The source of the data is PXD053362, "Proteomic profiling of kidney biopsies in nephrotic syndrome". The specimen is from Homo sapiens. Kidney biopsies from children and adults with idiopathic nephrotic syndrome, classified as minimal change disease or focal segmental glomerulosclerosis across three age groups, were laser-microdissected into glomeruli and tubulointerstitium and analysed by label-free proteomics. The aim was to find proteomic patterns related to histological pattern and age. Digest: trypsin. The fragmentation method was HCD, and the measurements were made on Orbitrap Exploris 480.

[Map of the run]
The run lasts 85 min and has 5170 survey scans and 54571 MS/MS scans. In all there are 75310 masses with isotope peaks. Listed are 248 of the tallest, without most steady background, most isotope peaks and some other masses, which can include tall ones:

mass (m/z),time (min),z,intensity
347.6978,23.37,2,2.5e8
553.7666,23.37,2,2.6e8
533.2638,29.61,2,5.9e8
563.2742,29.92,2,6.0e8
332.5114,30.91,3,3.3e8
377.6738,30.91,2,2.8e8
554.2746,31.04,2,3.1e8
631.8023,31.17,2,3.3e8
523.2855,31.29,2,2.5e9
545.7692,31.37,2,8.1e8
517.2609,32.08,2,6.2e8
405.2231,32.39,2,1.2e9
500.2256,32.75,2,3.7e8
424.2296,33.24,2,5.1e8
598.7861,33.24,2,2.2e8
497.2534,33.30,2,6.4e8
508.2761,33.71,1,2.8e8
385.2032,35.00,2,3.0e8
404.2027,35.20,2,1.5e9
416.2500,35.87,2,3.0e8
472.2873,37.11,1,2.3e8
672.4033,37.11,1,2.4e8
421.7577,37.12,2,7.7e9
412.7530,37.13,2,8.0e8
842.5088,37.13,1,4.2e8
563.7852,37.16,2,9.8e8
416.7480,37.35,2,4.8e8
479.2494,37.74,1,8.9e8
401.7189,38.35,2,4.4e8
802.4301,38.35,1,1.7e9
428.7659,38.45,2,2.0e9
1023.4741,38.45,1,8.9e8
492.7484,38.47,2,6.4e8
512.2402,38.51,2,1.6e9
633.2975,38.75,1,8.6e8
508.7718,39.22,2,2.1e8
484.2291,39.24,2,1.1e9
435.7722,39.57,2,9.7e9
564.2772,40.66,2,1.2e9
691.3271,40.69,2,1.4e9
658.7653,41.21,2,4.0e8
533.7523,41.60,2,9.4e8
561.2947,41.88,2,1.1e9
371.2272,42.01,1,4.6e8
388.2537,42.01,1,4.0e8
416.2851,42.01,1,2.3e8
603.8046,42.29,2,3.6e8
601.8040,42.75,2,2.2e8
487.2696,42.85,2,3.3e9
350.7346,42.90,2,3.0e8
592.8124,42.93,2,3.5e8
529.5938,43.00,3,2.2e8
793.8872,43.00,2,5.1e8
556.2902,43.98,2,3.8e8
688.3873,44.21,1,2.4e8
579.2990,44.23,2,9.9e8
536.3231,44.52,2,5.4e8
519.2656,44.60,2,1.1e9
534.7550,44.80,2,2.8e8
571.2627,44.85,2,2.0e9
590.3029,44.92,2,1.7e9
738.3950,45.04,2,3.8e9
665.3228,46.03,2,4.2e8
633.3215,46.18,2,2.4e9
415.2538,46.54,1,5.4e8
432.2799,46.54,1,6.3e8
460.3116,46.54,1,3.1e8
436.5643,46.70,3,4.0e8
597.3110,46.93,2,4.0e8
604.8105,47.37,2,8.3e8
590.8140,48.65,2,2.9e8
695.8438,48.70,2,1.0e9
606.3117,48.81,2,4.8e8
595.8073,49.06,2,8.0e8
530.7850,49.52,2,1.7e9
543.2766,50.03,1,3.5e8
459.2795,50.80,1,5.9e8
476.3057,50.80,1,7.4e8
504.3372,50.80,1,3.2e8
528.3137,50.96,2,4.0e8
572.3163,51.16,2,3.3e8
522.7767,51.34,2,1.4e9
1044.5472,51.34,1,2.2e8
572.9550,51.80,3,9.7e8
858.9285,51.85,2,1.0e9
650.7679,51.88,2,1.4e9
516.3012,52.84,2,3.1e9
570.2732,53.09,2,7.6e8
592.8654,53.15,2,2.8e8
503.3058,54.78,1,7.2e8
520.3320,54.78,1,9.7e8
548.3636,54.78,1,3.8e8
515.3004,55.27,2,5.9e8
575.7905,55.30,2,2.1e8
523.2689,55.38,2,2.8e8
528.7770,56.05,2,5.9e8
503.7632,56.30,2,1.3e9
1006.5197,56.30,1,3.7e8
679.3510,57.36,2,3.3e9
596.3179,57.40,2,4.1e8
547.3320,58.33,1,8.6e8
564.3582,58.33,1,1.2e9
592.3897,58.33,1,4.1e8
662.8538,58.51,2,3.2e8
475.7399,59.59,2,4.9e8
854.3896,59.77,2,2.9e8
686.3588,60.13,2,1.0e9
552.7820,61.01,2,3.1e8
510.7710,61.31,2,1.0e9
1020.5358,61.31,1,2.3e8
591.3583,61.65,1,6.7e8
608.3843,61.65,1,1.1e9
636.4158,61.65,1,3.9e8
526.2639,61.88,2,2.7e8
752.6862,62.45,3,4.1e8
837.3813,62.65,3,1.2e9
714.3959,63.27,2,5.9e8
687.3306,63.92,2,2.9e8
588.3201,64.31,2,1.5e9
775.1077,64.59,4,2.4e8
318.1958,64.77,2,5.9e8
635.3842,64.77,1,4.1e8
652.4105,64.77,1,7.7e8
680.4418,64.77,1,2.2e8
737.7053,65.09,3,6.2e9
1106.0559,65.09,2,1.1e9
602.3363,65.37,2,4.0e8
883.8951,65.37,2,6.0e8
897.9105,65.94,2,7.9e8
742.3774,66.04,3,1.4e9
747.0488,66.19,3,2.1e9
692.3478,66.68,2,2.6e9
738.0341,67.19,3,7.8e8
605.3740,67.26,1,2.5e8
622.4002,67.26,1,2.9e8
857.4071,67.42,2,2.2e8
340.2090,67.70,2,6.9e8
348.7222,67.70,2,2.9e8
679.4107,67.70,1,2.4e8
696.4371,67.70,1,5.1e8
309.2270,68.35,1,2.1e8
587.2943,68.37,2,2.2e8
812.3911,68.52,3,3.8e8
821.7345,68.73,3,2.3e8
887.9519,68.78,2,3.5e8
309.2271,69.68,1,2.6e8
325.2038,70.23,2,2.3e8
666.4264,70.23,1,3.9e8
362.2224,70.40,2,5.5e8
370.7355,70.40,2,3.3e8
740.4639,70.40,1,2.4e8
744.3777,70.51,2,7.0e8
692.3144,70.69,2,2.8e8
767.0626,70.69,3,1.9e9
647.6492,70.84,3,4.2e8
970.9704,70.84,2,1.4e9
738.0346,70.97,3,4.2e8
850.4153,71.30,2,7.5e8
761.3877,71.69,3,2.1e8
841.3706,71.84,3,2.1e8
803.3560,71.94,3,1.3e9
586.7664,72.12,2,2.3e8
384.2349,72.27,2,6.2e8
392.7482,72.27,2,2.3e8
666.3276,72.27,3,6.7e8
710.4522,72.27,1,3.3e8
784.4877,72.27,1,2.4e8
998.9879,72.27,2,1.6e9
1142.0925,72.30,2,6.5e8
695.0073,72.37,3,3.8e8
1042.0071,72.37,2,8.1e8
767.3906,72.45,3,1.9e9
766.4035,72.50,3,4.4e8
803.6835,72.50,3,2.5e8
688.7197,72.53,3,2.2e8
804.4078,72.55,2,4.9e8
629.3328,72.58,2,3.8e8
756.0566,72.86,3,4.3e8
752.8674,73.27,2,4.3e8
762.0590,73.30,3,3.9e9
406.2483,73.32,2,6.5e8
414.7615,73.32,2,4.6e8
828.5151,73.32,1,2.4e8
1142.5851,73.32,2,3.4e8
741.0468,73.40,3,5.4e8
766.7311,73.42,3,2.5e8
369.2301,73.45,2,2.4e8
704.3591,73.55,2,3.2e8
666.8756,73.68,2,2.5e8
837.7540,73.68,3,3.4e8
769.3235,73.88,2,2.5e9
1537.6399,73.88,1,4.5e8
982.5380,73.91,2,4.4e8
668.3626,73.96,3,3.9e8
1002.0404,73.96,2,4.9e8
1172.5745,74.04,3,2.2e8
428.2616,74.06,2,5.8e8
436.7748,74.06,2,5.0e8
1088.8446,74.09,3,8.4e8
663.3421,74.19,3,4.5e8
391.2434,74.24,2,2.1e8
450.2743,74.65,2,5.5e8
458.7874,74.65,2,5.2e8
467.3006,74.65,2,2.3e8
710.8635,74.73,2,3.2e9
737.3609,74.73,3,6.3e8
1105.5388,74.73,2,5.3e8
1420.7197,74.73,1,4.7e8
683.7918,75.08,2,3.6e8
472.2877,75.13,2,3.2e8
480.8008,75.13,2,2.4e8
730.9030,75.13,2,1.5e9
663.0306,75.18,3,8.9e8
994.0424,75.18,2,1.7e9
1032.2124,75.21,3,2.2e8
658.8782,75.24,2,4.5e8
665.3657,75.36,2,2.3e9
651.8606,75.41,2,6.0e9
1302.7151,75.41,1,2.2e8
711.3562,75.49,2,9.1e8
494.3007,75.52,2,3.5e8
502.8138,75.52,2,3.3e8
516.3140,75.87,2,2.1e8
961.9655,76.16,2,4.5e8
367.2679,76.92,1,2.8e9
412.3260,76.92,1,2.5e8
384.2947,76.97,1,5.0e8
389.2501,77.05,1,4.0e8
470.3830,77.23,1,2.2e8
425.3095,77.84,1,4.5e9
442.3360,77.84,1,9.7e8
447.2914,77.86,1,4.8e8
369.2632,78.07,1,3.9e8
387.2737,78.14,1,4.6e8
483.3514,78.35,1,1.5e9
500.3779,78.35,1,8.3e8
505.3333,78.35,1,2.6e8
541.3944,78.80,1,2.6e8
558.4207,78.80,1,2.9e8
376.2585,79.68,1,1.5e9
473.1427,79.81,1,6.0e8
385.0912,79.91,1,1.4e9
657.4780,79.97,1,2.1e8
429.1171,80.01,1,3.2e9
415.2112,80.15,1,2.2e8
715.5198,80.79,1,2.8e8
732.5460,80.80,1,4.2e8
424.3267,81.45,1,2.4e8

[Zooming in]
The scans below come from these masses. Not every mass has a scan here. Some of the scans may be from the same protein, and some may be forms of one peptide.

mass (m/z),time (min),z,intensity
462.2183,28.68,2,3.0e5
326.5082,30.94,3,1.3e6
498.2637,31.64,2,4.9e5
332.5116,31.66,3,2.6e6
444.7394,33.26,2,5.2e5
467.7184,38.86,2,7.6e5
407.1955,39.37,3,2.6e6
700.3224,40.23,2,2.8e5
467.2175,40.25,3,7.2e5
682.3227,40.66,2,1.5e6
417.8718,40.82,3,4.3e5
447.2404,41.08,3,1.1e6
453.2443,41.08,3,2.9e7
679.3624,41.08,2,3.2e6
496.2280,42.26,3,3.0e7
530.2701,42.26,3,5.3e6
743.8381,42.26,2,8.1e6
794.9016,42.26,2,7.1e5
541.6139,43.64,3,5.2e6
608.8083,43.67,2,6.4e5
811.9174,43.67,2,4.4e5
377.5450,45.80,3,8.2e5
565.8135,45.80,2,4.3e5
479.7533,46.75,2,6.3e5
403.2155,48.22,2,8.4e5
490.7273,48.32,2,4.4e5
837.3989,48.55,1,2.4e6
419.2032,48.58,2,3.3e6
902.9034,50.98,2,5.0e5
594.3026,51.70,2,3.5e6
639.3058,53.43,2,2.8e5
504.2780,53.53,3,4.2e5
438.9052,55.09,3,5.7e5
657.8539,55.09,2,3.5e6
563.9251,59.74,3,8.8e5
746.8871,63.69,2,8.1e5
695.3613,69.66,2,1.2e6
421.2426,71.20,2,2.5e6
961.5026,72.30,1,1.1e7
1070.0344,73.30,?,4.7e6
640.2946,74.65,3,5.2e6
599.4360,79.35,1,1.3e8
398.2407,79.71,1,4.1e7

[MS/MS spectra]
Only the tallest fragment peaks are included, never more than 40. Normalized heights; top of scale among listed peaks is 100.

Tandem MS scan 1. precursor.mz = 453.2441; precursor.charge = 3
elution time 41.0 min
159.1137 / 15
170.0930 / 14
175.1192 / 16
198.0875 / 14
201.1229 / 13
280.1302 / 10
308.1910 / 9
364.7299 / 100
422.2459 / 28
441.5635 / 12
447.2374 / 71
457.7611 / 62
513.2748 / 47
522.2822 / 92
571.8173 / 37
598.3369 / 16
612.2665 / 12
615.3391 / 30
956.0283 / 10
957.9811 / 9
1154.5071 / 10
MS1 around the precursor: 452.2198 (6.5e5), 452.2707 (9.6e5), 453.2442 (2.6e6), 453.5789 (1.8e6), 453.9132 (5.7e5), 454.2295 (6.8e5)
Ions assigned:
ion	m/z
y1	175.1192
b2-18	198.0875
y5^2+	308.1910
y6^2+	364.7299
y7^2+	422.2459
precursor-18^3+	447.2374
y8^2+	457.7611
y9-18^2+	513.2748
y9^2+	522.2822
y10^2+	571.8173
y5-17	598.3369
b6-18	612.2665
y11^2+	615.3391
Peptide call: QSVEADINGLRR, 0.99
Source protein: Keratin, type I cytoskeletal 10 (KRT10, P13645) (or a close relative), a common contaminant

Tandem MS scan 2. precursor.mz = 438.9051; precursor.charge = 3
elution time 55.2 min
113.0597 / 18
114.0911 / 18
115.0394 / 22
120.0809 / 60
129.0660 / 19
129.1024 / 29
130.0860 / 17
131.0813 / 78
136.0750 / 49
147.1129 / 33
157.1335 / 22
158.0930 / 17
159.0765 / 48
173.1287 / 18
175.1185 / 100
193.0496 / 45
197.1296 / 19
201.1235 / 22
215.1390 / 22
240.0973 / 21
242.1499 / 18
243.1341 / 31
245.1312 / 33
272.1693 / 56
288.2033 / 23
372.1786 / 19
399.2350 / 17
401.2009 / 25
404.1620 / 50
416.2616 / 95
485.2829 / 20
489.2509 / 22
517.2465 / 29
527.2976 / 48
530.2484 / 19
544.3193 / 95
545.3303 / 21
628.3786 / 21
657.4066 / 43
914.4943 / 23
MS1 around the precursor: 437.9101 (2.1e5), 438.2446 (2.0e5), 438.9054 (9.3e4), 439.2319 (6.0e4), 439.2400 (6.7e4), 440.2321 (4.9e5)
Ions assigned:
ion	m/z
a2	131.0813
y1-17	158.0930
b2	159.0765
y1	175.1185
int. LE-28	215.1390
int. QL	242.1499
int. LE	243.1341
y2	288.2033
int. LEE	372.1786
y3-17	399.2350
b4	401.2009
y3	416.2616
y4-17	527.2976
b5	530.2484
y4	544.3193
y5	657.4066
y7	914.4943
Peptide call: SALEEQLQQIR, 0.99
Source protein: Keratin, type I cytoskeletal 10 (KRT10, P13645) (or a close relative), a common contaminant

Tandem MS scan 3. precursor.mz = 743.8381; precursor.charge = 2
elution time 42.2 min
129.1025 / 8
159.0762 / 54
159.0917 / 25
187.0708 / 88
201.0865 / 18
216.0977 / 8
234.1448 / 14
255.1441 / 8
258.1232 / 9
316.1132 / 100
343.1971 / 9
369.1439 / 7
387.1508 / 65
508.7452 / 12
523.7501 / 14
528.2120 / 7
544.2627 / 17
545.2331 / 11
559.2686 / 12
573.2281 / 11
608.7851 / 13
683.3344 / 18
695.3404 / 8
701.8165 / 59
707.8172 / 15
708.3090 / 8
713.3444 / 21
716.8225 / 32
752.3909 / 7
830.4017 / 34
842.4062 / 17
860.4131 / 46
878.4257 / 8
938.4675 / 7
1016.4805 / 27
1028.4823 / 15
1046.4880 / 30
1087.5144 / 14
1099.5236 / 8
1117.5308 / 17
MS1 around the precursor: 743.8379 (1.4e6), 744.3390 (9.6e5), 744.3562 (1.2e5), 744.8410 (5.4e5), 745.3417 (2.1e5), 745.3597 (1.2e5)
Ions assigned:
ion	m/z
y1-18	129.1025
a2	159.0762
immonium W	159.0917
b2	187.0708
int. AE	201.0865
y2	234.1448
int. AW	258.1232
b3	316.1132
b4-18	369.1439
b4	387.1508
a5	545.2331
b5	573.2281
Peptide call: DAEAWFNEK[+162.0528]SK, 0.85
Source protein: Keratin, type I cytoskeletal 10 (KRT10, P13645) (or a close relative), a common contaminant

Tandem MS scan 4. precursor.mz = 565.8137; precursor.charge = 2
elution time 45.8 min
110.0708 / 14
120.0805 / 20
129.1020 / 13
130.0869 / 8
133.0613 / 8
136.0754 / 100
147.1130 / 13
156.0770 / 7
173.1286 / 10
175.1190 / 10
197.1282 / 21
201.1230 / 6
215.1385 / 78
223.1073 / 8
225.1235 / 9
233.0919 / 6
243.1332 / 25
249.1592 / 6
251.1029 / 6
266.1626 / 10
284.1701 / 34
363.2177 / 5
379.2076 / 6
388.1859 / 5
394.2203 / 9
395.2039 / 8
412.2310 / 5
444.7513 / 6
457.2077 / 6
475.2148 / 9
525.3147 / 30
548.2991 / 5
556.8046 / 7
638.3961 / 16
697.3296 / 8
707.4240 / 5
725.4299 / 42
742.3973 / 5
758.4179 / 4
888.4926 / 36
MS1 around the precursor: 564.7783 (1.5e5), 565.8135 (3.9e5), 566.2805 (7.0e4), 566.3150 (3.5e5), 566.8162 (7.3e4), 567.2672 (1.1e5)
Ions assigned:
ion	m/z
immonium H	110.0708
y1-18	129.1020
y1-17	130.0869
immonium Y	136.0754
y1	147.1130
int. SI-28	173.1286
int. SI	201.1230
a2	215.1385
int. YS-28	223.1073
b2-18	225.1235
int. YS-18	233.0919
b2	243.1332
int. YS	251.1029
y2-18	266.1626
y2	284.1701
y6^2+	363.2177
int. LQH	379.2076
b3-18	388.1859
y3-18	394.2203
y3-17	395.2039
y3	412.2310
y7^2+	444.7513
b4-18	475.2148
y4	525.3147
precursor-18^2+	556.8046
y5	638.3961
y6-18	707.4240
y6	725.4299
y7	888.4926
Peptide call: ELYSILQHK, 0.99
Source protein: Glycerol-3-phosphate dehydrogenase [NAD(+)], cytoplasmic (GPD1, P21695)

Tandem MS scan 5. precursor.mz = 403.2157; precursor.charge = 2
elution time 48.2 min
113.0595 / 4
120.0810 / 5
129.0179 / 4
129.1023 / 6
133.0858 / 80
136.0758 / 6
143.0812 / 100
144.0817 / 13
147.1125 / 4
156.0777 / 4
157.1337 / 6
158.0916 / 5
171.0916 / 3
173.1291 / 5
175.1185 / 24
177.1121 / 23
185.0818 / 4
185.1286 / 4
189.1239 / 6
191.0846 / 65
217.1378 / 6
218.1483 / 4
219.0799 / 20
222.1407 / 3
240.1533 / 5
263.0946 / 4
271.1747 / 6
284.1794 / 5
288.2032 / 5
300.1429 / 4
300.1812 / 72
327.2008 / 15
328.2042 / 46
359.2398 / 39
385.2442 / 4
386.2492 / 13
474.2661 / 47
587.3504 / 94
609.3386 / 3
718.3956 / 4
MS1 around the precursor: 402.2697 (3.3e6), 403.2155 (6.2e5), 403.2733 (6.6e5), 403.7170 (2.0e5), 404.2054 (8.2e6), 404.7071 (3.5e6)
Ions assigned:
ion	m/z
y1-17	158.0916
y1	175.1185
a2	191.0846
b2	219.0799
y2-17	271.1747
y2	288.2032
y3	359.2398
y4	474.2661
y5	587.3504
y6	718.3956
Peptide call: SMLDAIR, 0.99
Source protein: Guanine deaminase (GDA, Q9Y2T3)

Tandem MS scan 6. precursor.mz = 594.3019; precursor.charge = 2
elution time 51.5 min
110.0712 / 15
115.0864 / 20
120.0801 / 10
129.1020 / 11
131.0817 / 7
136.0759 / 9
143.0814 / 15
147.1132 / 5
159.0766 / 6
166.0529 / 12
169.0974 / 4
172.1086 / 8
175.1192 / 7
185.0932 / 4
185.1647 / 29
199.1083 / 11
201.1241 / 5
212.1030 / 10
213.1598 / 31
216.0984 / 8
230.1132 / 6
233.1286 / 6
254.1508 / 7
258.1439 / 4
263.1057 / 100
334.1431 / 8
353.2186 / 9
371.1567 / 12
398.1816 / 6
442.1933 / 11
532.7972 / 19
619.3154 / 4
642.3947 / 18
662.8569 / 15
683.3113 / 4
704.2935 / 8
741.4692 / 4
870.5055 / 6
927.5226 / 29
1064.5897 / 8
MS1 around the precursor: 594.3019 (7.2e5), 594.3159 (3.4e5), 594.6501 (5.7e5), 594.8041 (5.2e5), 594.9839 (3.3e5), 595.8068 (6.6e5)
Ions assigned:
ion	m/z
y1	166.0529
a2	185.1647
y2-64	199.1083
b2	213.1598
y2	263.1057
y3	334.1431
int. PSAD	371.1567
int. PSADA	442.1933
y7	704.2935
Peptide call: VIISAPSADAPM[+15.9949], 0.75
Source protein: Glyceraldehyde-3-phosphate dehydrogenase (GAPDH, P04406), if the peptide is right

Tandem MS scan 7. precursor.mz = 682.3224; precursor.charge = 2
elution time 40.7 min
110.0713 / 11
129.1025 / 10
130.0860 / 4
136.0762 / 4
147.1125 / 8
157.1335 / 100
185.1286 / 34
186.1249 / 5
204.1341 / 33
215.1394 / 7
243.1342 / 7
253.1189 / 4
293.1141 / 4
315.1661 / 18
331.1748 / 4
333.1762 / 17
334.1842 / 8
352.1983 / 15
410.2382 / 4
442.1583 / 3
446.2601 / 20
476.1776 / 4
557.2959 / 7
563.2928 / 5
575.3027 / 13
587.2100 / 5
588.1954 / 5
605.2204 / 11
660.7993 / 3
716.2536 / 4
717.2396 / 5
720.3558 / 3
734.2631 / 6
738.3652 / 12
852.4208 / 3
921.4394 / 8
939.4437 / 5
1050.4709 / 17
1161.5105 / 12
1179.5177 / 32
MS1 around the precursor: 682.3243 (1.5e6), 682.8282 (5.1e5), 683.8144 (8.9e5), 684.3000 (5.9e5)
Ions assigned:
ion	m/z
y1-18	129.1025
y1-17	130.0860
immonium Y	136.0762
y1	147.1125
a2	157.1335
b2	185.1286
y2-18	186.1249
y2	204.1341
int. LE-28	215.1394
int. LE	243.1342
int. YE	293.1141
y3-18	315.1661
y3	333.1762
int. EE[-18.0106]SN	442.1583
y4	446.2601
int. E[-18.0106]SNY	476.1776
y5-18	557.2959
y5	575.3027
y6-18	720.3558
y6	738.3652
y8	939.4437
y9	1050.4709
y10-18	1161.5105
y10	1179.5177
Peptide call: ALEE[-18.0106]SNYELEGK, 0.65 or ALEES[-18.0106]NYELEGK, 0.15 or ALE[-18.0106]ESNYELEGK, 0.05
Source protein: Keratin, type I cytoskeletal 10 (KRT10, P13645) (or a close relative), a common contaminant

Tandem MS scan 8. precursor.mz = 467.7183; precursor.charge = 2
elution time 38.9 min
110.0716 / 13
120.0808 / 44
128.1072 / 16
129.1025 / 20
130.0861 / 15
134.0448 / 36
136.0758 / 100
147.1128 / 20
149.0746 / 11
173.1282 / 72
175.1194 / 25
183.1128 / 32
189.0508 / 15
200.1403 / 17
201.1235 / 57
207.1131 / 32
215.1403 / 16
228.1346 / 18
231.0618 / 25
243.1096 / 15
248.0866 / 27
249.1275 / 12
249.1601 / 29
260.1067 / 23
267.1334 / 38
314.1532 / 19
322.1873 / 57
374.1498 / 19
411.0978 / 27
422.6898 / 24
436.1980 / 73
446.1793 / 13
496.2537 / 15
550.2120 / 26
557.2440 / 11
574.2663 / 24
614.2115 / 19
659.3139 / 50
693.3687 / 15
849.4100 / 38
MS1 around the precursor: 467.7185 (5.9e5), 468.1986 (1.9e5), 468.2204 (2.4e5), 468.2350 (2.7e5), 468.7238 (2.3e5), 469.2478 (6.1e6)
Ions assigned:
ion	m/z
y1	134.0448
a2	173.1282
b2-18	183.1128
b2	201.1235
y2-17	231.0618
y2	248.0866
b3-18	314.1532
int. MQN	374.1498
b5-17	557.2440
b5	574.2663
Peptide call: VTMQNLND, 0.98
Source protein: Keratin, type I cytoskeletal 10 (KRT10, P13645) (or a close relative), a common contaminant

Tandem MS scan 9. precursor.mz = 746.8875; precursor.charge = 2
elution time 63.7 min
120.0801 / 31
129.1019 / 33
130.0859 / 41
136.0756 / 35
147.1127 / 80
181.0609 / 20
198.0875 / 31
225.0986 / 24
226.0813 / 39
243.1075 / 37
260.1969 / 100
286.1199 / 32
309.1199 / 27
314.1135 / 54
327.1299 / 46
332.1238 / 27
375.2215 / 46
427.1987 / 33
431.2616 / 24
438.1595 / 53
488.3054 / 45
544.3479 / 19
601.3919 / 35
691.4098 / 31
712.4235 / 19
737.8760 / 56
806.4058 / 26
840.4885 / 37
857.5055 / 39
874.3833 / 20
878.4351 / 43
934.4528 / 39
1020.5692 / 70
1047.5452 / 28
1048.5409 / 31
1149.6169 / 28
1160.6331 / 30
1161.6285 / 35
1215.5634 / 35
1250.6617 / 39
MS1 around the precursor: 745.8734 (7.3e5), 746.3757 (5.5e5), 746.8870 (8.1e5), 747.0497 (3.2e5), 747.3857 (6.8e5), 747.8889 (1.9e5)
Ions assigned:
ion	m/z
y1-18	129.1019
y1-17	130.0859
immonium Y	136.0756
y1	147.1127
b2-18	225.0986
b2-17	226.0813
b2	243.1075
y2	260.1969
b3-17	327.1299
y3	375.2215
y4	488.3054
y5	601.3919
y6-17	712.4235
precursor-18^2+	737.8760
y7-17	840.4885
y7	857.5055
y8	1020.5692
y9	1149.6169
b10-18	1215.5634
y10	1250.6617
Peptide call: QNTEYQQLLDIK, 0.99
Source protein: Keratin, type I cytoskeletal 10 (KRT10, P13645) (or a close relative), a common contaminant

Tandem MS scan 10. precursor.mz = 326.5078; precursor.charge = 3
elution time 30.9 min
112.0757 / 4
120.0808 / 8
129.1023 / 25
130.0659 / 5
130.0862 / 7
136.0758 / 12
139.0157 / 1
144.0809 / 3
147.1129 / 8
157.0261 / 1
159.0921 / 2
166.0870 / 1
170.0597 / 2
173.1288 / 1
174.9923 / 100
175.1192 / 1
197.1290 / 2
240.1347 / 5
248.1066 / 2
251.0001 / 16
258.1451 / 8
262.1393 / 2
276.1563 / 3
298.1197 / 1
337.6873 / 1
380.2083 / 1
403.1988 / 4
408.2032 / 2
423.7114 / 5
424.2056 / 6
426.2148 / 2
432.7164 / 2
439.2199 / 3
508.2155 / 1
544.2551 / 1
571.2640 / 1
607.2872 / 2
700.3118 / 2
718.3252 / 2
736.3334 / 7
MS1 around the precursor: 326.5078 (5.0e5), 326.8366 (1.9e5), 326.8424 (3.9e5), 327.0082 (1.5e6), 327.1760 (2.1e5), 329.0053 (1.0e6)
Ions assigned: none
Peptide call: not identified

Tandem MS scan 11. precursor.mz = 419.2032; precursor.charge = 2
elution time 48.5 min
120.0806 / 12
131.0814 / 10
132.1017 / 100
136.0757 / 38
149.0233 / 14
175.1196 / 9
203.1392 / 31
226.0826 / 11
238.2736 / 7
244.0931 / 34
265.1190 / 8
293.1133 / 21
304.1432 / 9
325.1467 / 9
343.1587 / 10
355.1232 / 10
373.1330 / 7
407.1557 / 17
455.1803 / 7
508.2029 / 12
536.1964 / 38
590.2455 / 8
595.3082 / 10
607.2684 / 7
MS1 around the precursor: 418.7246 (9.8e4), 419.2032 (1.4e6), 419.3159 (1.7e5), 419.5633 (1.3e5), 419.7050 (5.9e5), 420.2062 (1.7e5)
Ions assigned:
ion	m/z
y1	132.1017
immonium Y	136.0757
y2	203.1392
int. EN-18	226.0826
int. EN	244.0931
a2	265.1190
b2	293.1133
int. NEV	343.1587
int. ENE-18	355.1232
int. ENE	373.1330
b3	407.1557
a4	508.2029
b4	536.1964
Peptide call: YENEVAL, 0.98
Source protein: Keratin, type I cytoskeletal 10 (KRT10, P13645) (or a close relative), a common contaminant

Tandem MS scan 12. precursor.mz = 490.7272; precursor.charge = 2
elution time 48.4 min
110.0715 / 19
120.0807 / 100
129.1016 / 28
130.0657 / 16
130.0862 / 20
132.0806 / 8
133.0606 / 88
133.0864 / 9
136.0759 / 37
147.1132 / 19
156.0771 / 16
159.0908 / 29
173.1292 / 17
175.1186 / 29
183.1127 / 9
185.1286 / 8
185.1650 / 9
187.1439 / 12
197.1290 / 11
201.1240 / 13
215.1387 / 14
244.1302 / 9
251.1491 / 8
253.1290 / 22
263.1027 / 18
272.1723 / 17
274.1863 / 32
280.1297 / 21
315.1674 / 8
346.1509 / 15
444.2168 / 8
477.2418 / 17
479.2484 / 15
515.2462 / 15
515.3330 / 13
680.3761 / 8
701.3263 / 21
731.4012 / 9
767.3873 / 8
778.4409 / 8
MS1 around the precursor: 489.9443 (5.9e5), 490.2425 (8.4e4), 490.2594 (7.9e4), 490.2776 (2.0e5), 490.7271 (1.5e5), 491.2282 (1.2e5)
Ions assigned:
ion	m/z
immonium F	120.0807
y1	133.0606
immonium W	159.0908
b2	244.1302
y2-17	263.1027
y2	280.1297
b3	315.1674
b5	515.2462
b6	701.3263
Peptide call: KDAEAWFN, 0.99
Source protein: Keratin, type I cytoskeletal 10 (KRT10, P13645) (or a close relative), a common contaminant

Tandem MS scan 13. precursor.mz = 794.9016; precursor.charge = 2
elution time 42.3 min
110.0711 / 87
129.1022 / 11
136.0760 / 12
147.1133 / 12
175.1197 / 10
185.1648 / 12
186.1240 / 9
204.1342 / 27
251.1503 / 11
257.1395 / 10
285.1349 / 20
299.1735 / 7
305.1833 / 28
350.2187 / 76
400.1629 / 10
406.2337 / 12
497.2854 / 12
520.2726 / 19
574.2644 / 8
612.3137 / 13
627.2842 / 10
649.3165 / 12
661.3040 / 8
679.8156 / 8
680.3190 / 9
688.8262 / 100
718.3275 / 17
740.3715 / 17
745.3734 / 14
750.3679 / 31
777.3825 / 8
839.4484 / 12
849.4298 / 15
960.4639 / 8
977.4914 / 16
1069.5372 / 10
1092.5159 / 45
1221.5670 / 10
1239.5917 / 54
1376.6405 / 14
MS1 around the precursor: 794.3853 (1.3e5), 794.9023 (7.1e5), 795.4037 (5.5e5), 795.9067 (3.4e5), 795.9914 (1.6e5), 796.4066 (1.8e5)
Ions assigned:
ion	m/z
immonium H	110.0711
y1-18	129.1022
y1	147.1133
a2	185.1648
y2-18	186.1240
y2	204.1342
int. LH	251.1503
int. HF-28	257.1395
int. HF	285.1349
y3	305.1833
b3	350.2187
int. HFD	400.1629
y4	406.2337
b4	497.2854
y5	520.2726
b5	612.3137
y6	649.3165
y12-18^2+	679.8156
y12-17^2+	680.3190
y12^2+	688.8262
b6	740.3715
y13^2+	745.3734
y7	750.3679
b7	839.4484
y8	849.4298
y9-17	960.4639
y9	977.4914
b9	1069.5372
y10	1092.5159
y11-18	1221.5670
y11	1239.5917
y12	1376.6405
Peptide call: VLHFDQVTENTTGK, 0.99
Source protein: Serpin B3 (SERPINB3, P29508)

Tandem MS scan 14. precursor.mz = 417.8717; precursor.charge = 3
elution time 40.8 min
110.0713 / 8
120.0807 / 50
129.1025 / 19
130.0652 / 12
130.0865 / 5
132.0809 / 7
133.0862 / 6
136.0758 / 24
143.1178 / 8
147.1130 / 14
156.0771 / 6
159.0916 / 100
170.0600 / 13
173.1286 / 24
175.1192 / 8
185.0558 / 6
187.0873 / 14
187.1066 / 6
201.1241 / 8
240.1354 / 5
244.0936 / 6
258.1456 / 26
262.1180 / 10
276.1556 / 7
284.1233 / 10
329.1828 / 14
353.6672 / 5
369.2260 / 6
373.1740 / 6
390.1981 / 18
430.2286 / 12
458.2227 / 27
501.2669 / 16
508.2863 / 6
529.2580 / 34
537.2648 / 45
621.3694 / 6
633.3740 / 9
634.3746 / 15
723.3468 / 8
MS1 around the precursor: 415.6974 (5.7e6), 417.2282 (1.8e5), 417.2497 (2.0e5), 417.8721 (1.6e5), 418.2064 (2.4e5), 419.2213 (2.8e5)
Ions assigned: none
Peptide call: unidentified

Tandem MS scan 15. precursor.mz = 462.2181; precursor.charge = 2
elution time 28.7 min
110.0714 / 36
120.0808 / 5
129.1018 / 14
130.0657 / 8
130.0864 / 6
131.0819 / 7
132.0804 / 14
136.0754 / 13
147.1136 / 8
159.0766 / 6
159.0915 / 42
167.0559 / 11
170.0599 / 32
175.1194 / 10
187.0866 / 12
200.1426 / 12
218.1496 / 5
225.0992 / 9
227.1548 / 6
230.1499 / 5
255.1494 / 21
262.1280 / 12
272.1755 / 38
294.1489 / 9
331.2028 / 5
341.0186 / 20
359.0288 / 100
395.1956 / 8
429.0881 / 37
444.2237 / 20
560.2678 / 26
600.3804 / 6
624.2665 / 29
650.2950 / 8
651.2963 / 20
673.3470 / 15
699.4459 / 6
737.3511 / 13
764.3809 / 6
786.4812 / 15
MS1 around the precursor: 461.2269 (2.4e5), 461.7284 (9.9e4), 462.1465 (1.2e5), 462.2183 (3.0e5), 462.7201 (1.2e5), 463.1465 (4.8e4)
Ions assigned:
ion	m/z
y1-18	129.1018
y1-17	130.0864
y1	147.1136
immonium W	159.0915
y2-64	230.1499
a2	272.1755
y2	294.1489
y3	395.1956
y5-64	560.2678
y5	624.2665
y6	737.3511
Peptide call: WINDTM[+15.9949]K, 0.99
Source protein: Kallikrein-7 (KLK7, P49862)

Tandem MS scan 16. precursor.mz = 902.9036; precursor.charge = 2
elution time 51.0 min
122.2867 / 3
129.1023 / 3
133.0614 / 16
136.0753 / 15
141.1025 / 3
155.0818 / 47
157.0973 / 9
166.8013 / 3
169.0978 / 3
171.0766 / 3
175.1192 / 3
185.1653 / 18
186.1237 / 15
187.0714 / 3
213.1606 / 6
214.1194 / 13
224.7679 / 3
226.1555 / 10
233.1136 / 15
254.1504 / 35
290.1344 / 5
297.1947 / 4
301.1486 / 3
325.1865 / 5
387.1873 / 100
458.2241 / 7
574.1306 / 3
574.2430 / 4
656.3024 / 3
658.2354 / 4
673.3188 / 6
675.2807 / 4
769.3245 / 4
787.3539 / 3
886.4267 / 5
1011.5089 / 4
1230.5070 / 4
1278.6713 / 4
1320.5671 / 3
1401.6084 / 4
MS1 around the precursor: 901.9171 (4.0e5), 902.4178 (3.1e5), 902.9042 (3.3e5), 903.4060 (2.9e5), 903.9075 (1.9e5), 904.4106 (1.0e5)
Ions assigned:
ion	m/z
int. GV-28	129.1023
int. AP-28	141.1025
int. PG	155.0818
int. GV	157.0973
int. AP	169.0978
a2	186.1237
b2	214.1194
y2	233.1136
int. PGV	254.1504
y3	290.1344
b3	301.1486
int. APGV	325.1865
y4	387.1873
y5	458.2241
b6	574.2430
b7	673.3188
b8	787.3539
b9	886.4267
b14-17	1401.6084
Peptide call: NVSTGDVNVEM[+15.9949]NAAPGVD, 0.99
Source protein: Keratin, type I cytoskeletal 10 (KRT10, P13645) (or a close relative), a common contaminant

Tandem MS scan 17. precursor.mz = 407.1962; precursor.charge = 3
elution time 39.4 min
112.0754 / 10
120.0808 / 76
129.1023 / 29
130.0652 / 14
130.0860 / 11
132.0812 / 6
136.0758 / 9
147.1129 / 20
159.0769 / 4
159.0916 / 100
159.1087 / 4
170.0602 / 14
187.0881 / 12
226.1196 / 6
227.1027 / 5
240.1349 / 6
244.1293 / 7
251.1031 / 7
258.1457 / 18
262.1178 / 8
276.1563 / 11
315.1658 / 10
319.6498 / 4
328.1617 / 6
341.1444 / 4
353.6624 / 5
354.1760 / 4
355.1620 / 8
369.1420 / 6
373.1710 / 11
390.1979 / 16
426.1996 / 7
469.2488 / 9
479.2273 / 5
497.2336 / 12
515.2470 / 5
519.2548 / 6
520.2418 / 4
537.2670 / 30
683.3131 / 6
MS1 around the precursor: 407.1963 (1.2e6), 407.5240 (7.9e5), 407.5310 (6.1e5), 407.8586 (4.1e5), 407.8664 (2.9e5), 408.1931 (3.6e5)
Ions assigned:
ion	m/z
immonium F	120.0808
y1-18	129.1023
y1-17	130.0860
y1	147.1129
immonium W	159.0916
y3-17^2+	187.0881
b2-18	226.1196
b2-17	227.1027
b2	244.1293
y2-18	258.1457
int. FN	262.1178
y2	276.1563
b3	315.1658
y5-17^2+	353.6624
int. DAE[-18.0106]A	369.1420
y3-17	373.1710
y3	390.1979
b4	426.1996
b5-18	479.2273
b5	497.2336
y4-18	519.2548
y4-17	520.2418
y4	537.2670
b6	683.3131
Peptide call: KDAE[-18.0106]AWFNEK, 0.85
Source protein: Keratin, type I cytoskeletal 10 (KRT10, P13645) (or a close relative), a common contaminant

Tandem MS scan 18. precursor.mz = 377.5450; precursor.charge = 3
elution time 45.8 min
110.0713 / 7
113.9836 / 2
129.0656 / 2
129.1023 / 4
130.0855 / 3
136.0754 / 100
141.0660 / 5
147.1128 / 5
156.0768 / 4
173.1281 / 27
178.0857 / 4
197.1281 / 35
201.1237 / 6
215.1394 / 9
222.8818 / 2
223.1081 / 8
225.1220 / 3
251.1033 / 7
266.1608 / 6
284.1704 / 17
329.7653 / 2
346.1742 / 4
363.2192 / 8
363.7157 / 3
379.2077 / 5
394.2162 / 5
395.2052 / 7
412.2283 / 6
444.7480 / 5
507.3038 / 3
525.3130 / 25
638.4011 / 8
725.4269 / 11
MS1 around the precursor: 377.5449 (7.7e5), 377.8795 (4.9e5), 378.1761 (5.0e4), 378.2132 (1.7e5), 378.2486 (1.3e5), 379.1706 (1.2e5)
The same neutral mass as scan 4, at another charge and at about the same time. Recurring here: that scan's y1, y2, y3, y4, y5, y6, y6^2+ and y7^2+.
Ions assigned:
ion	m/z
immonium H	110.0713
y1-18	129.1023
y1-17	130.0855
immonium Y	136.0754
y1	147.1128
int. SI-28	173.1281
int. SI	201.1237
a2	215.1394
int. YS-28	223.1081
b2-18	225.1220
int. YS	251.1033
y2-18	266.1608
y2	284.1704
y6^2+	363.2192
int. LQH	379.2077
y3-18	394.2162
y3-17	395.2052
y3	412.2283
y7^2+	444.7480
y4-18	507.3038
y4	525.3130
y5	638.4011
y6	725.4269
Peptide call: ELYSILQHK, 0.99
Source protein: Glycerol-3-phosphate dehydrogenase [NAD(+)], cytoplasmic (GPD1, P21695)

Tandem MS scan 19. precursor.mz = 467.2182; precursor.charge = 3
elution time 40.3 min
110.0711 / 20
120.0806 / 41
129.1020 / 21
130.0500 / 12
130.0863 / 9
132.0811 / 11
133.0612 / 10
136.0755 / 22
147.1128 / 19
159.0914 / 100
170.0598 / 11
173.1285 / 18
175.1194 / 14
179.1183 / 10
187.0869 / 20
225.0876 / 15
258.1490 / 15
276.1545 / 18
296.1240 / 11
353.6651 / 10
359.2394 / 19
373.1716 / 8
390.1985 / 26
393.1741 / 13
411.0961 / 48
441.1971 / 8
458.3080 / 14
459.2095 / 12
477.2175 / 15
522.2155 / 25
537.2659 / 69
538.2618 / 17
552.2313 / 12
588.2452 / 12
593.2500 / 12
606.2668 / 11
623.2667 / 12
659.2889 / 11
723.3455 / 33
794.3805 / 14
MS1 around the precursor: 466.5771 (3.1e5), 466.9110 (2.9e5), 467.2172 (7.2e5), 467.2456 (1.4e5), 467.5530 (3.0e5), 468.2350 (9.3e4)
Compared with scan 17, the neutral mass is about 180.07 Da heavier. Recurring here: that scan's y1, y2, y3 and y4. Shifted by that mass: that scan's b4 to 606.2668.
Ions assigned:
ion	m/z
immonium F	120.0806
y1-18	129.1020
y1-17	130.0863
y1	147.1128
immonium W	159.0914
y3-17^2+	187.0869
y2-18	258.1490
y2	276.1545
y5-17^2+	353.6651
y3-17	373.1716
y3	390.1985
b3-18	459.2095
b3	477.2175
y4	537.2659
b4-18	588.2452
b4	606.2668
b5-18	659.2889
y5	723.3455
y6	794.3805
Peptide call: K[+162.0528]DAEAWFNEK, 0.90
Source protein: Keratin, type I cytoskeletal 10 (KRT10, P13645) (or a close relative), a common contaminant

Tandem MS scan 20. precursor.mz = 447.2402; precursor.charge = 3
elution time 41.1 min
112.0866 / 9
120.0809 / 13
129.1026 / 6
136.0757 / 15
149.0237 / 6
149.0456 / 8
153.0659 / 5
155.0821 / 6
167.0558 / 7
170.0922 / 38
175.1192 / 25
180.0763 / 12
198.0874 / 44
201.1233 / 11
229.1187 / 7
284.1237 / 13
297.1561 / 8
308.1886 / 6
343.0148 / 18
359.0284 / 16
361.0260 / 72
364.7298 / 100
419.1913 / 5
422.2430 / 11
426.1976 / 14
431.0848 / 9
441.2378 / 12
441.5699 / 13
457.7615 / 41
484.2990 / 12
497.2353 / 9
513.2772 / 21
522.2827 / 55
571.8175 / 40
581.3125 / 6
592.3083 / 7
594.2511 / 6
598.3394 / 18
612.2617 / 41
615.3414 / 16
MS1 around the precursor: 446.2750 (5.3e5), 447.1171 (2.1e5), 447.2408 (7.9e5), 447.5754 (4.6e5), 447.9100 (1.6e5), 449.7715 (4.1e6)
Against scan 1, the neutral mass is about 18.01 Da lighter. Recurring here: that scan's y1, y5^2+, y6^2+, y7^2+, y8^2+, y9^2+ and y10^2+.
Ions assigned:
ion	m/z
immonium R-17	112.0866
a2	170.0922
y1	175.1192
b2-18	180.0763
b2	198.0874
int. VE-28	201.1233
int. VE	229.1187
b3	297.1561
y5^2+	308.1886
y6^2+	364.7298
y7^2+	422.2430
b4	426.1976
precursor-18^3+	441.2378
precursor-17^3+	441.5699
y8^2+	457.7615
y4-17	484.2990
b5	497.2353
y9-18^2+	513.2772
y9^2+	522.2827
y10^2+	571.8175
b6-18	594.2511
y5-17	598.3394
b6	612.2617
Peptide call: QS[-18.0106]VEADINGLRR, 0.80
Source protein: Keratin, type I cytoskeletal 10 (KRT10, P13645) (or a close relative), a common contaminant, if the peptide is right

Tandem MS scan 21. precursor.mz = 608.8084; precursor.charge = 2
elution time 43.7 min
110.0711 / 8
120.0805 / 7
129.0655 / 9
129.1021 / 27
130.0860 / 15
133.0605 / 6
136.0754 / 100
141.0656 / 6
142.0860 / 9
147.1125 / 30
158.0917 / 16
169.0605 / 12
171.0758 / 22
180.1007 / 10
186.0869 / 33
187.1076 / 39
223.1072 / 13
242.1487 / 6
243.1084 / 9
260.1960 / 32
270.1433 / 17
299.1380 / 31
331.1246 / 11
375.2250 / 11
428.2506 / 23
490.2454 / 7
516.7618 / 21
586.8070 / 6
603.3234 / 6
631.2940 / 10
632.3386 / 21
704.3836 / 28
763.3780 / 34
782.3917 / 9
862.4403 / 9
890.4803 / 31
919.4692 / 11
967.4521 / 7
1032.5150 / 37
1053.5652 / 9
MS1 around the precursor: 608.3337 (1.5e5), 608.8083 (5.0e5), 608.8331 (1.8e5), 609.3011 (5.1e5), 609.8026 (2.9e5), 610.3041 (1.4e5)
Ions assigned:
ion	m/z
y1-18	129.1021
y1-17	130.0860
immonium Y	136.0754
y1	147.1125
y2	260.1960
a2	299.1380
y3	375.2250
y4	490.2454
y5	603.3234
y6	704.3836
y7	890.4803
y8	1053.5652
Peptide call: YYK[+58.0055]TIDDLK, 0.75
Source protein: Keratin, type I cytoskeletal 10 (KRT10, P13645) (or a close relative), a common contaminant, if the peptide is right

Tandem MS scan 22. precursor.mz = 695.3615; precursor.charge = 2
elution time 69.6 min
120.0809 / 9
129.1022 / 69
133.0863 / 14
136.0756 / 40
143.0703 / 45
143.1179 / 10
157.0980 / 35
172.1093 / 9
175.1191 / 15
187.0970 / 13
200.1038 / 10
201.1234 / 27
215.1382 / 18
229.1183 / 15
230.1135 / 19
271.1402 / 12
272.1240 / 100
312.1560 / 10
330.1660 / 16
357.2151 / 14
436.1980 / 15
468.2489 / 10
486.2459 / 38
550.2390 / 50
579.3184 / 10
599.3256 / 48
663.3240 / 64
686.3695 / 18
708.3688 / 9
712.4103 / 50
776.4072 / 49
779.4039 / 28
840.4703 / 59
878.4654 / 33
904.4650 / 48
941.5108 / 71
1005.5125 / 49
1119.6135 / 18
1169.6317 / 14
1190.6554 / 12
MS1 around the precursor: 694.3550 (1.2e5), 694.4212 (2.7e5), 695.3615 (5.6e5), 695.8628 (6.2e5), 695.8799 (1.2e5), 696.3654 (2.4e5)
Ions assigned:
ion	m/z
a2	129.1022
b2	157.0980
y1	175.1191
int. DL-28	201.1234
int. LT	215.1382
int. DL	229.1183
int. TQ	230.1135
b3	272.1240
int. DLT-18	312.1560
int. DLT	330.1660
y3	436.1980
b5-18	468.2489
y4	550.2390
y5-64	599.3256
y5	663.3240
y6-64	712.4103
y6	776.4072
y7-64	840.4703
y7	904.4650
y8-64	941.5108
y8	1005.5125
y10-64	1169.6317
Peptide call: GVDLTQLLNNM[+15.9949]R, 0.99
Source protein: Keratin, type I cytoskeletal 10 (KRT10, P13645) (or a close relative), a common contaminant

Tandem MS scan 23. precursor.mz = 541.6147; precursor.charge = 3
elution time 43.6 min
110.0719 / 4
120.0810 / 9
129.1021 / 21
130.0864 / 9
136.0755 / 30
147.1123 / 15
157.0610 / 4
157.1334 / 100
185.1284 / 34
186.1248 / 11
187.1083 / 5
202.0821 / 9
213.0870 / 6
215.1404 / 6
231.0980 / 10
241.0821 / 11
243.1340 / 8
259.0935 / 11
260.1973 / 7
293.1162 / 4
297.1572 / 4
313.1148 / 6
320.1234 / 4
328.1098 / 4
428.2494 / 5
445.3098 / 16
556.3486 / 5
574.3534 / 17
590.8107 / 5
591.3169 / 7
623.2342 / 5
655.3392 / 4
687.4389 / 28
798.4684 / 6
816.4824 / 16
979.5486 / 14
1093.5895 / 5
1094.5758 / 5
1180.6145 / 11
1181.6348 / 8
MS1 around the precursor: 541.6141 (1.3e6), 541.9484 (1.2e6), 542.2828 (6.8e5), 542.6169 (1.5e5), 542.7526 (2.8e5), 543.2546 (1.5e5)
Ions assigned:
ion	m/z
y1-18	129.1021
y1-17	130.0864
immonium Y	136.0755
y1	147.1123
a2	157.1334
b2	185.1284
int. GK	186.1248
int. SN	202.0821
int. LE-28	215.1404
int. EE-28	231.0980
int. EE-18	241.0821
int. LE	243.1340
int. EE	259.0935
y2	260.1973
int. LEGK	428.2494
y4	445.3098
y5-18	556.3486
y5	574.3534
y10^2+	590.8107
y10^2+ isotope	591.3169
y11^2+	655.3392
y6	687.4389
y7-18	798.4684
y7	816.4824
y8	979.5486
y9	1093.5895
y10	1180.6145
Peptide call: ALEESNYELEGKIK, 0.99
Source protein: Keratin, type I cytoskeletal 10 (KRT10, P13645) (or a close relative), a common contaminant

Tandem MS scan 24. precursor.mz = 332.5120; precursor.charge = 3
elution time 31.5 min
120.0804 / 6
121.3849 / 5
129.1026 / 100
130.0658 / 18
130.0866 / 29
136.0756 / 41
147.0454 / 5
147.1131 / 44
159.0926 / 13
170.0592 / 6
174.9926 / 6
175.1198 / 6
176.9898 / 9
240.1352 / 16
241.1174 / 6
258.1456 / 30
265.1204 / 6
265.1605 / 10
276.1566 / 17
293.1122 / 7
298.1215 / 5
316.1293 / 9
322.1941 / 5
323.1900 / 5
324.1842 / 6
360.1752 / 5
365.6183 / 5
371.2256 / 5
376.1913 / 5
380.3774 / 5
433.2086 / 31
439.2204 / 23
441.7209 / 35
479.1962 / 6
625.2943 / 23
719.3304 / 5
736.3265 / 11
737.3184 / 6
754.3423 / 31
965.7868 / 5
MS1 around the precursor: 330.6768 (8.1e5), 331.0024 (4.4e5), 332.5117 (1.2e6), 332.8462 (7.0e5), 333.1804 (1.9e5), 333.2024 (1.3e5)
Ions assigned:
ion	m/z
y1-18	129.1026
y2-17^2+	130.0658
y1-17	130.0866
immonium Y	136.0756
y1	147.1131
immonium W	159.0926
y2-18	258.1456
int. YE-28	265.1204
y2	276.1566
int. YE	293.1122
int. EW-18	298.1215
int. EW	316.1293
b3	371.2256
y6-17^2+	433.2086
y3	439.2204
y6^2+	441.7209
int. EWY	479.1962
y4	625.2943
y5-18	736.3265
y5-17	737.3184
y5	754.3423
Peptide call: IKEWYEK, 0.99
Source protein: Keratin, type I cytoskeletal 10 (KRT10, P13645) (or a close relative), a common contaminant

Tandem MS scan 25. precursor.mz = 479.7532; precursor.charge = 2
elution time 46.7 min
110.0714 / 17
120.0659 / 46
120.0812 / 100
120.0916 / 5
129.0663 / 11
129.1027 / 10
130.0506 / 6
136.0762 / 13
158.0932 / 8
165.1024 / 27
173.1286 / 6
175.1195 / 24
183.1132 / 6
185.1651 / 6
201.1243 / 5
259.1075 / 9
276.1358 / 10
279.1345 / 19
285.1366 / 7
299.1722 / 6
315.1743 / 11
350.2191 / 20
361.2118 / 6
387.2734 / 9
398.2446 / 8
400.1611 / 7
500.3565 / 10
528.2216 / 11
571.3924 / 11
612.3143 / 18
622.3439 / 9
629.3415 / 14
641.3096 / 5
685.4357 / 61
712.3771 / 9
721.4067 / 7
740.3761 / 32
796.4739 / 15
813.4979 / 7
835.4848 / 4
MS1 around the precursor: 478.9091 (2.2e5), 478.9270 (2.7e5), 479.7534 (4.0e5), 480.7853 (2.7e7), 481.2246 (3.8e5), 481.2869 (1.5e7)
Against scan 13, the neutral mass is about 630.30 Da lighter. The peaks in common include that scan's b3, b5 and b6. Moved by the same mass: that scan's y7 to 120.0659 (y1 here).
Ions assigned:
ion	m/z
immonium H	110.0714
y1	120.0659
immonium F	120.0812
a2	185.1651
y2-18	201.1243
b3	350.2191
int. HFD	400.1611
int. HFDQ	528.2216
b5	612.3143
a6	712.3771
b6	740.3761
Peptide call: VLHFDQVT, 0.95
Source protein: Serpin B3 (SERPINB3, P29508) (or a close relative)

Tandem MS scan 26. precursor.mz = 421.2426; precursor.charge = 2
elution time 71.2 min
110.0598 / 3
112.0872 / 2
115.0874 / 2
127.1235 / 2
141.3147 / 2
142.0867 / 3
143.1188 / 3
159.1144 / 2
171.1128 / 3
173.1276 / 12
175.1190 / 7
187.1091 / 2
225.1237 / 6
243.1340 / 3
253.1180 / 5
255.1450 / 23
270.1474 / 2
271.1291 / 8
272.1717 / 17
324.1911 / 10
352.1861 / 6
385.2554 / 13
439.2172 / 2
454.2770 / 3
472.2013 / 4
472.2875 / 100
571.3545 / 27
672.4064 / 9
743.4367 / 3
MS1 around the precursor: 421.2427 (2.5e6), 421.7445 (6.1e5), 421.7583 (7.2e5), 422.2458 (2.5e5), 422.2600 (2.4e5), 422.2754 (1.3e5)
Ions assigned: none
Peptide call: none found
A peptide near this m/z would explain some peaks: VATVSLPR (2+), giving b2 171.1128, y1 175.1190, y2 272.1717, y3 385.2554, y4 472.2875, y5 571.3545, y6 672.4064, y7 743.4367

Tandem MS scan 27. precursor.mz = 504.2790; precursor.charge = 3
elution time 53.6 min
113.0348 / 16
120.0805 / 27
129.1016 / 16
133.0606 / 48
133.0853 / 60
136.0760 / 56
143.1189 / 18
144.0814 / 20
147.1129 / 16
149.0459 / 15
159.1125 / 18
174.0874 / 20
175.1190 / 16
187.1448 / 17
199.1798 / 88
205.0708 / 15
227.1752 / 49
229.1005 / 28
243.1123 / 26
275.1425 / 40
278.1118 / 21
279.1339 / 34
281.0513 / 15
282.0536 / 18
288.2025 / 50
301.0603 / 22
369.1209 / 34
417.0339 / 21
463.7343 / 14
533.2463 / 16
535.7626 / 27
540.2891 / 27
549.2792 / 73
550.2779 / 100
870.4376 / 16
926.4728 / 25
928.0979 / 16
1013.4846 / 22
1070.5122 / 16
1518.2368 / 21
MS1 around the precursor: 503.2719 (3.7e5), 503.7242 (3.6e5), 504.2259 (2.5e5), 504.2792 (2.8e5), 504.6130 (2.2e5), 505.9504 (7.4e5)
Ions assigned:
ion	m/z
y1	175.1190
a2	199.1798
b2	227.1752
y2	288.2025
y8^2+	463.7343
y10^2+	535.7626
y4	540.2891
y8	926.4728
y9	1013.4846
y10	1070.5122
Peptide call: LLITGSGSELHDLR, 0.99
Source protein: Dimethylglycine dehydrogenase, mitochondrial (DMGDH, Q9UI17)

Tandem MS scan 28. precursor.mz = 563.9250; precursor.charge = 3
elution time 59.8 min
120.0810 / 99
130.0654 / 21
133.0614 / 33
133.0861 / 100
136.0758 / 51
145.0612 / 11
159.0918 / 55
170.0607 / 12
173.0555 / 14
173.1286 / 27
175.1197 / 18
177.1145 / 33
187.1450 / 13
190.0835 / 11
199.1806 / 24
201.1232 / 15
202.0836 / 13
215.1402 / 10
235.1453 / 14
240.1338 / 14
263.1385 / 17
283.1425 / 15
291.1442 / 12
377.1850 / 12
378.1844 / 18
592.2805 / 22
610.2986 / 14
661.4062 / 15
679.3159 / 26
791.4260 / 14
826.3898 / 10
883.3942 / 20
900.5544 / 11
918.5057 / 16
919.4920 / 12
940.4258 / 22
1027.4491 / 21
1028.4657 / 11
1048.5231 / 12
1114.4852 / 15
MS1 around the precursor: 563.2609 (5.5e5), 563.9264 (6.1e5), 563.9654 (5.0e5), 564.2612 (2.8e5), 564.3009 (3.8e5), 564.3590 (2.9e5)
Ions assigned:
ion	m/z
immonium F	120.0810
b2	145.0612
y1	175.1197
int. SGG	202.0836
b3-18	240.1338
y6-18	592.2805
y6	610.2986
y7	679.3159
y8	826.3898
y9	883.3942
y10	940.4258
y11	1027.4491
y12	1114.4852
Peptide call: GSLGGGFSSGGFS[-18.0106]GGSFSR, 0.30 or GSLGGGFSSGGFSGGS[-18.0106]FSR, 0.30 or GSLGGGFSSGGFSGGSFS[-18.0106]R, 0.30
Source protein: Keratin, type I cytoskeletal 10 (KRT10, P13645) (or a close relative), a common contaminant

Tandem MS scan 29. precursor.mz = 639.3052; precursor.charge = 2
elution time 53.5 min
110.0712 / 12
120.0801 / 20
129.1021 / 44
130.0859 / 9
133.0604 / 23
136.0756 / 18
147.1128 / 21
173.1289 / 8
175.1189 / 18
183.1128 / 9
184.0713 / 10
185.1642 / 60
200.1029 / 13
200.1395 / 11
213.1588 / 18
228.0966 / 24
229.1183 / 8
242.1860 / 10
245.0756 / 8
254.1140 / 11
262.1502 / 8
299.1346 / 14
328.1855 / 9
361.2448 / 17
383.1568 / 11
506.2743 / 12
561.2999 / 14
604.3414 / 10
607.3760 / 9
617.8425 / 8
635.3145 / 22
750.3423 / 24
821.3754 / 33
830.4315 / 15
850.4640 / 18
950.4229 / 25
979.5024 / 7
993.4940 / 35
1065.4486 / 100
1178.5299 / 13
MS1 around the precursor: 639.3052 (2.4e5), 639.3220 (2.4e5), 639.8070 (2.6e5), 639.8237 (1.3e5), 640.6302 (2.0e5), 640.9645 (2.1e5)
Ions assigned:
ion	m/z
y1	175.1189
a2	185.1642
b2	213.1588
int. LD	229.1183
int. DE	245.0756
y2	262.1502
b3	328.1855
y4	506.2743
y5	635.3145
y6	750.3423
y7	821.3754
y8	950.4229
y9	1065.4486
y10	1178.5299
Peptide call: VLDEADEMLSR, 0.99
Source protein: Eukaryotic initiation factor 4A-I (EIF4A1, P60842) (or a close relative)

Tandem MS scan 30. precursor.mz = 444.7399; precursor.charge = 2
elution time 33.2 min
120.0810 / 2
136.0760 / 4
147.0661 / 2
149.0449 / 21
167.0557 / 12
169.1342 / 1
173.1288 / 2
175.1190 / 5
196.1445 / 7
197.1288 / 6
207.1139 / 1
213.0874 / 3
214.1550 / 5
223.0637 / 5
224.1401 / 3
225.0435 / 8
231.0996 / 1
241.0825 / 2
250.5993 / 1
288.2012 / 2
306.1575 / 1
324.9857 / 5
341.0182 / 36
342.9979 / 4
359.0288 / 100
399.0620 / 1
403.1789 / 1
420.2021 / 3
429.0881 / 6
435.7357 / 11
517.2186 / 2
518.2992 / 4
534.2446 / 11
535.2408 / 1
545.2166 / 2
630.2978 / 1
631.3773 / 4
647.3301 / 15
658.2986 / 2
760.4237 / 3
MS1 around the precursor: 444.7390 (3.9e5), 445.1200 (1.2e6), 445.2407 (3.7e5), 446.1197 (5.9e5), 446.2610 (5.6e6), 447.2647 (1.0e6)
Ions assigned:
ion	m/z
y1	175.1190
a2	214.1550
b2-18	224.1401
y2	306.1575
y3-17	403.1789
y3	420.2021
precursor-18^2+	435.7357
y4-17	517.2186
y4	534.2446
y5-17	630.2978
y5	647.3301
Peptide call: QLLNNMR, 0.99
Source protein: Keratin, type I cytoskeletal 10 (KRT10, P13645) (or a close relative), a common contaminant

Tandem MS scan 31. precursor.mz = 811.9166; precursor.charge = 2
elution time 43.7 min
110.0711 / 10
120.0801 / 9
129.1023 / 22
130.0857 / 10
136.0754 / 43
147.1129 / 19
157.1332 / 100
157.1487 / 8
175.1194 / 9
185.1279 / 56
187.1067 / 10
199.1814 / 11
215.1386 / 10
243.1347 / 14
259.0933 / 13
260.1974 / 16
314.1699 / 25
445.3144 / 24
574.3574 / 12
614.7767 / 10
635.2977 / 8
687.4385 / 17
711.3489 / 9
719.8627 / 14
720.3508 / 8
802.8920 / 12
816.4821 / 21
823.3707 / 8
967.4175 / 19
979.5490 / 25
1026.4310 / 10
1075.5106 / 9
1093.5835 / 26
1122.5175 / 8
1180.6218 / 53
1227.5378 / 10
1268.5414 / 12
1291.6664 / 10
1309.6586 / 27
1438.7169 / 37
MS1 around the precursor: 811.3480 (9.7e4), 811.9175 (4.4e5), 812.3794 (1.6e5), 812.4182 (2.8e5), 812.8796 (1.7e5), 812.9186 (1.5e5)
The same neutral mass as scan 23, in a different charge state and at about the same time. Shared peaks include that scan's y2, y4, y5, y6, y7, y8, y9 and y10.
Ions assigned:
ion	m/z
y1-18	129.1023
y1-17	130.0857
immonium Y	136.0754
y1	147.1129
a2	157.1332
b2	185.1279
int. LE-28	215.1386
int. LE	243.1347
int. EE	259.0933
y2	260.1974
b3	314.1699
y4	445.3144
y5	574.3574
y6	687.4385
y12-17^2+	711.3489
y12^2+	719.8627
y7	816.4821
y8	979.5490
y9	1093.5835
y10	1180.6218
y11-18	1291.6664
y11	1309.6586
y12	1438.7169
Peptide call: ALEESNYELEGKIK, 0.99
Source protein: Keratin, type I cytoskeletal 10 (KRT10, P13645) (or a close relative), a common contaminant

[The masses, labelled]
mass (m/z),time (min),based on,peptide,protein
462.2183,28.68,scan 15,WINDTM[+15.9949]K,KLK7
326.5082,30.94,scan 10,unknown,-
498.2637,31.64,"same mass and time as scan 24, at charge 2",IKEWYEK,"KRT10 (or a close relative), a contaminant"
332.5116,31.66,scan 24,IKEWYEK,"KRT10 (or a close relative), a contaminant"
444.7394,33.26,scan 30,QLLNNMR,"KRT10 (or a close relative), a contaminant"
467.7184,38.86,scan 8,VTMQNLND,"KRT10 (or a close relative), a contaminant"
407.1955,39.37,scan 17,KDAE[-18.0106]AWFNEK,"KRT10 (or a close relative), a contaminant"
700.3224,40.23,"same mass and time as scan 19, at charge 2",K[+162.0528]DAEAWFNEK,"KRT10 (or a close relative), a contaminant"
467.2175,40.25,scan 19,K[+162.0528]DAEAWFNEK,"KRT10 (or a close relative), a contaminant"
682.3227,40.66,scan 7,ALEE[-18.0106]SNYELEGK (site uncertain),"KRT10 (or a close relative), a contaminant"
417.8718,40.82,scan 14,unknown,-
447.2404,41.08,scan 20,QS[-18.0106]VEADINGLRR (uncertain),"KRT10 (or a close relative), a contaminant, if the peptide is right"
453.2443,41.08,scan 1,QSVEADINGLRR,"KRT10 (or a close relative), a contaminant"
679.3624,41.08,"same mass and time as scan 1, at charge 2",QSVEADINGLRR,"KRT10 (or a close relative), a contaminant"
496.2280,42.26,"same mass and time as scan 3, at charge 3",DAEAWFNEK[+162.0528]SK,"KRT10 (or a close relative), a contaminant"
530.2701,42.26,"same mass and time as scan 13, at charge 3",VLHFDQVTENTTGK,SERPINB3
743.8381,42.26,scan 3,DAEAWFNEK[+162.0528]SK,"KRT10 (or a close relative), a contaminant"
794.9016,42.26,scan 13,VLHFDQVTENTTGK,SERPINB3
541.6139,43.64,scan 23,ALEESNYELEGKIK,"KRT10 (or a close relative), a contaminant"
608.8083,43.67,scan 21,YYK[+58.0055]TIDDLK (uncertain),"KRT10 (or a close relative), a contaminant, if the peptide is right"
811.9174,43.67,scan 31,ALEESNYELEGKIK,"KRT10 (or a close relative), a contaminant"
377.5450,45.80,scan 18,ELYSILQHK,GPD1
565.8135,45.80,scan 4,ELYSILQHK,GPD1
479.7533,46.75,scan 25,VLHFDQVT,SERPINB3 (or a close relative)
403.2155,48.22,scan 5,SMLDAIR,GDA
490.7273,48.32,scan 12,KDAEAWFN,"KRT10 (or a close relative), a contaminant"
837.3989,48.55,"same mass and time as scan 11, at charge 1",YENEVAL,"KRT10 (or a close relative), a contaminant"
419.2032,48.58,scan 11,YENEVAL,"KRT10 (or a close relative), a contaminant"
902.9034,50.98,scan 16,NVSTGDVNVEM[+15.9949]NAAPGVD,"KRT10 (or a close relative), a contaminant"
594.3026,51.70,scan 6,VIISAPSADAPM[+15.9949] (uncertain),"GAPDH, if the peptide is right"
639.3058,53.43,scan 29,VLDEADEMLSR,EIF4A1 (or a close relative)
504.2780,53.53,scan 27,LLITGSGSELHDLR,DMGDH
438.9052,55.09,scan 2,SALEEQLQQIR,"KRT10 (or a close relative), a contaminant"
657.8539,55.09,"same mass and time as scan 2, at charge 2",SALEEQLQQIR,"KRT10 (or a close relative), a contaminant"
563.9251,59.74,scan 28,GSLGGGFSSGGFS[-18.0106]GGSFSR (site uncertain),"KRT10 (or a close relative), a contaminant"
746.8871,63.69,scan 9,QNTEYQQLLDIK,"KRT10 (or a close relative), a contaminant"
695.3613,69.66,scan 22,GVDLTQLLNNM[+15.9949]R,"KRT10 (or a close relative), a contaminant"
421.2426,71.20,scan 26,unknown,-
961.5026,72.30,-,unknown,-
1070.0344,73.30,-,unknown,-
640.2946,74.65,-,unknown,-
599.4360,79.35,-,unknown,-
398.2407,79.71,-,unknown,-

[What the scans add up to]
- Scans 1, 2, 3, 7, 8, 9, 11, 12, 16, 17, 19, 22, 23, 24, 28, 30 and 31: 15 peptides of Keratin, type I cytoskeletal 10 (KRT10, P13645), a common contaminant. These scans cover residues 41-59, 148-155, 166-184, 238-244, 246-257, 296-322, 334-345, 412-422 and 428-439 of its 584 residues. 5 of the peptides could also come from a close relative. Scans 20 and 21 may belong here too.
- Scans 13 and 25: 2 peptides of Serpin B3 (SERPINB3, P29508). These scans cover residues 56-69 of its 390 residues. 1 of the peptides could also come from a close relative.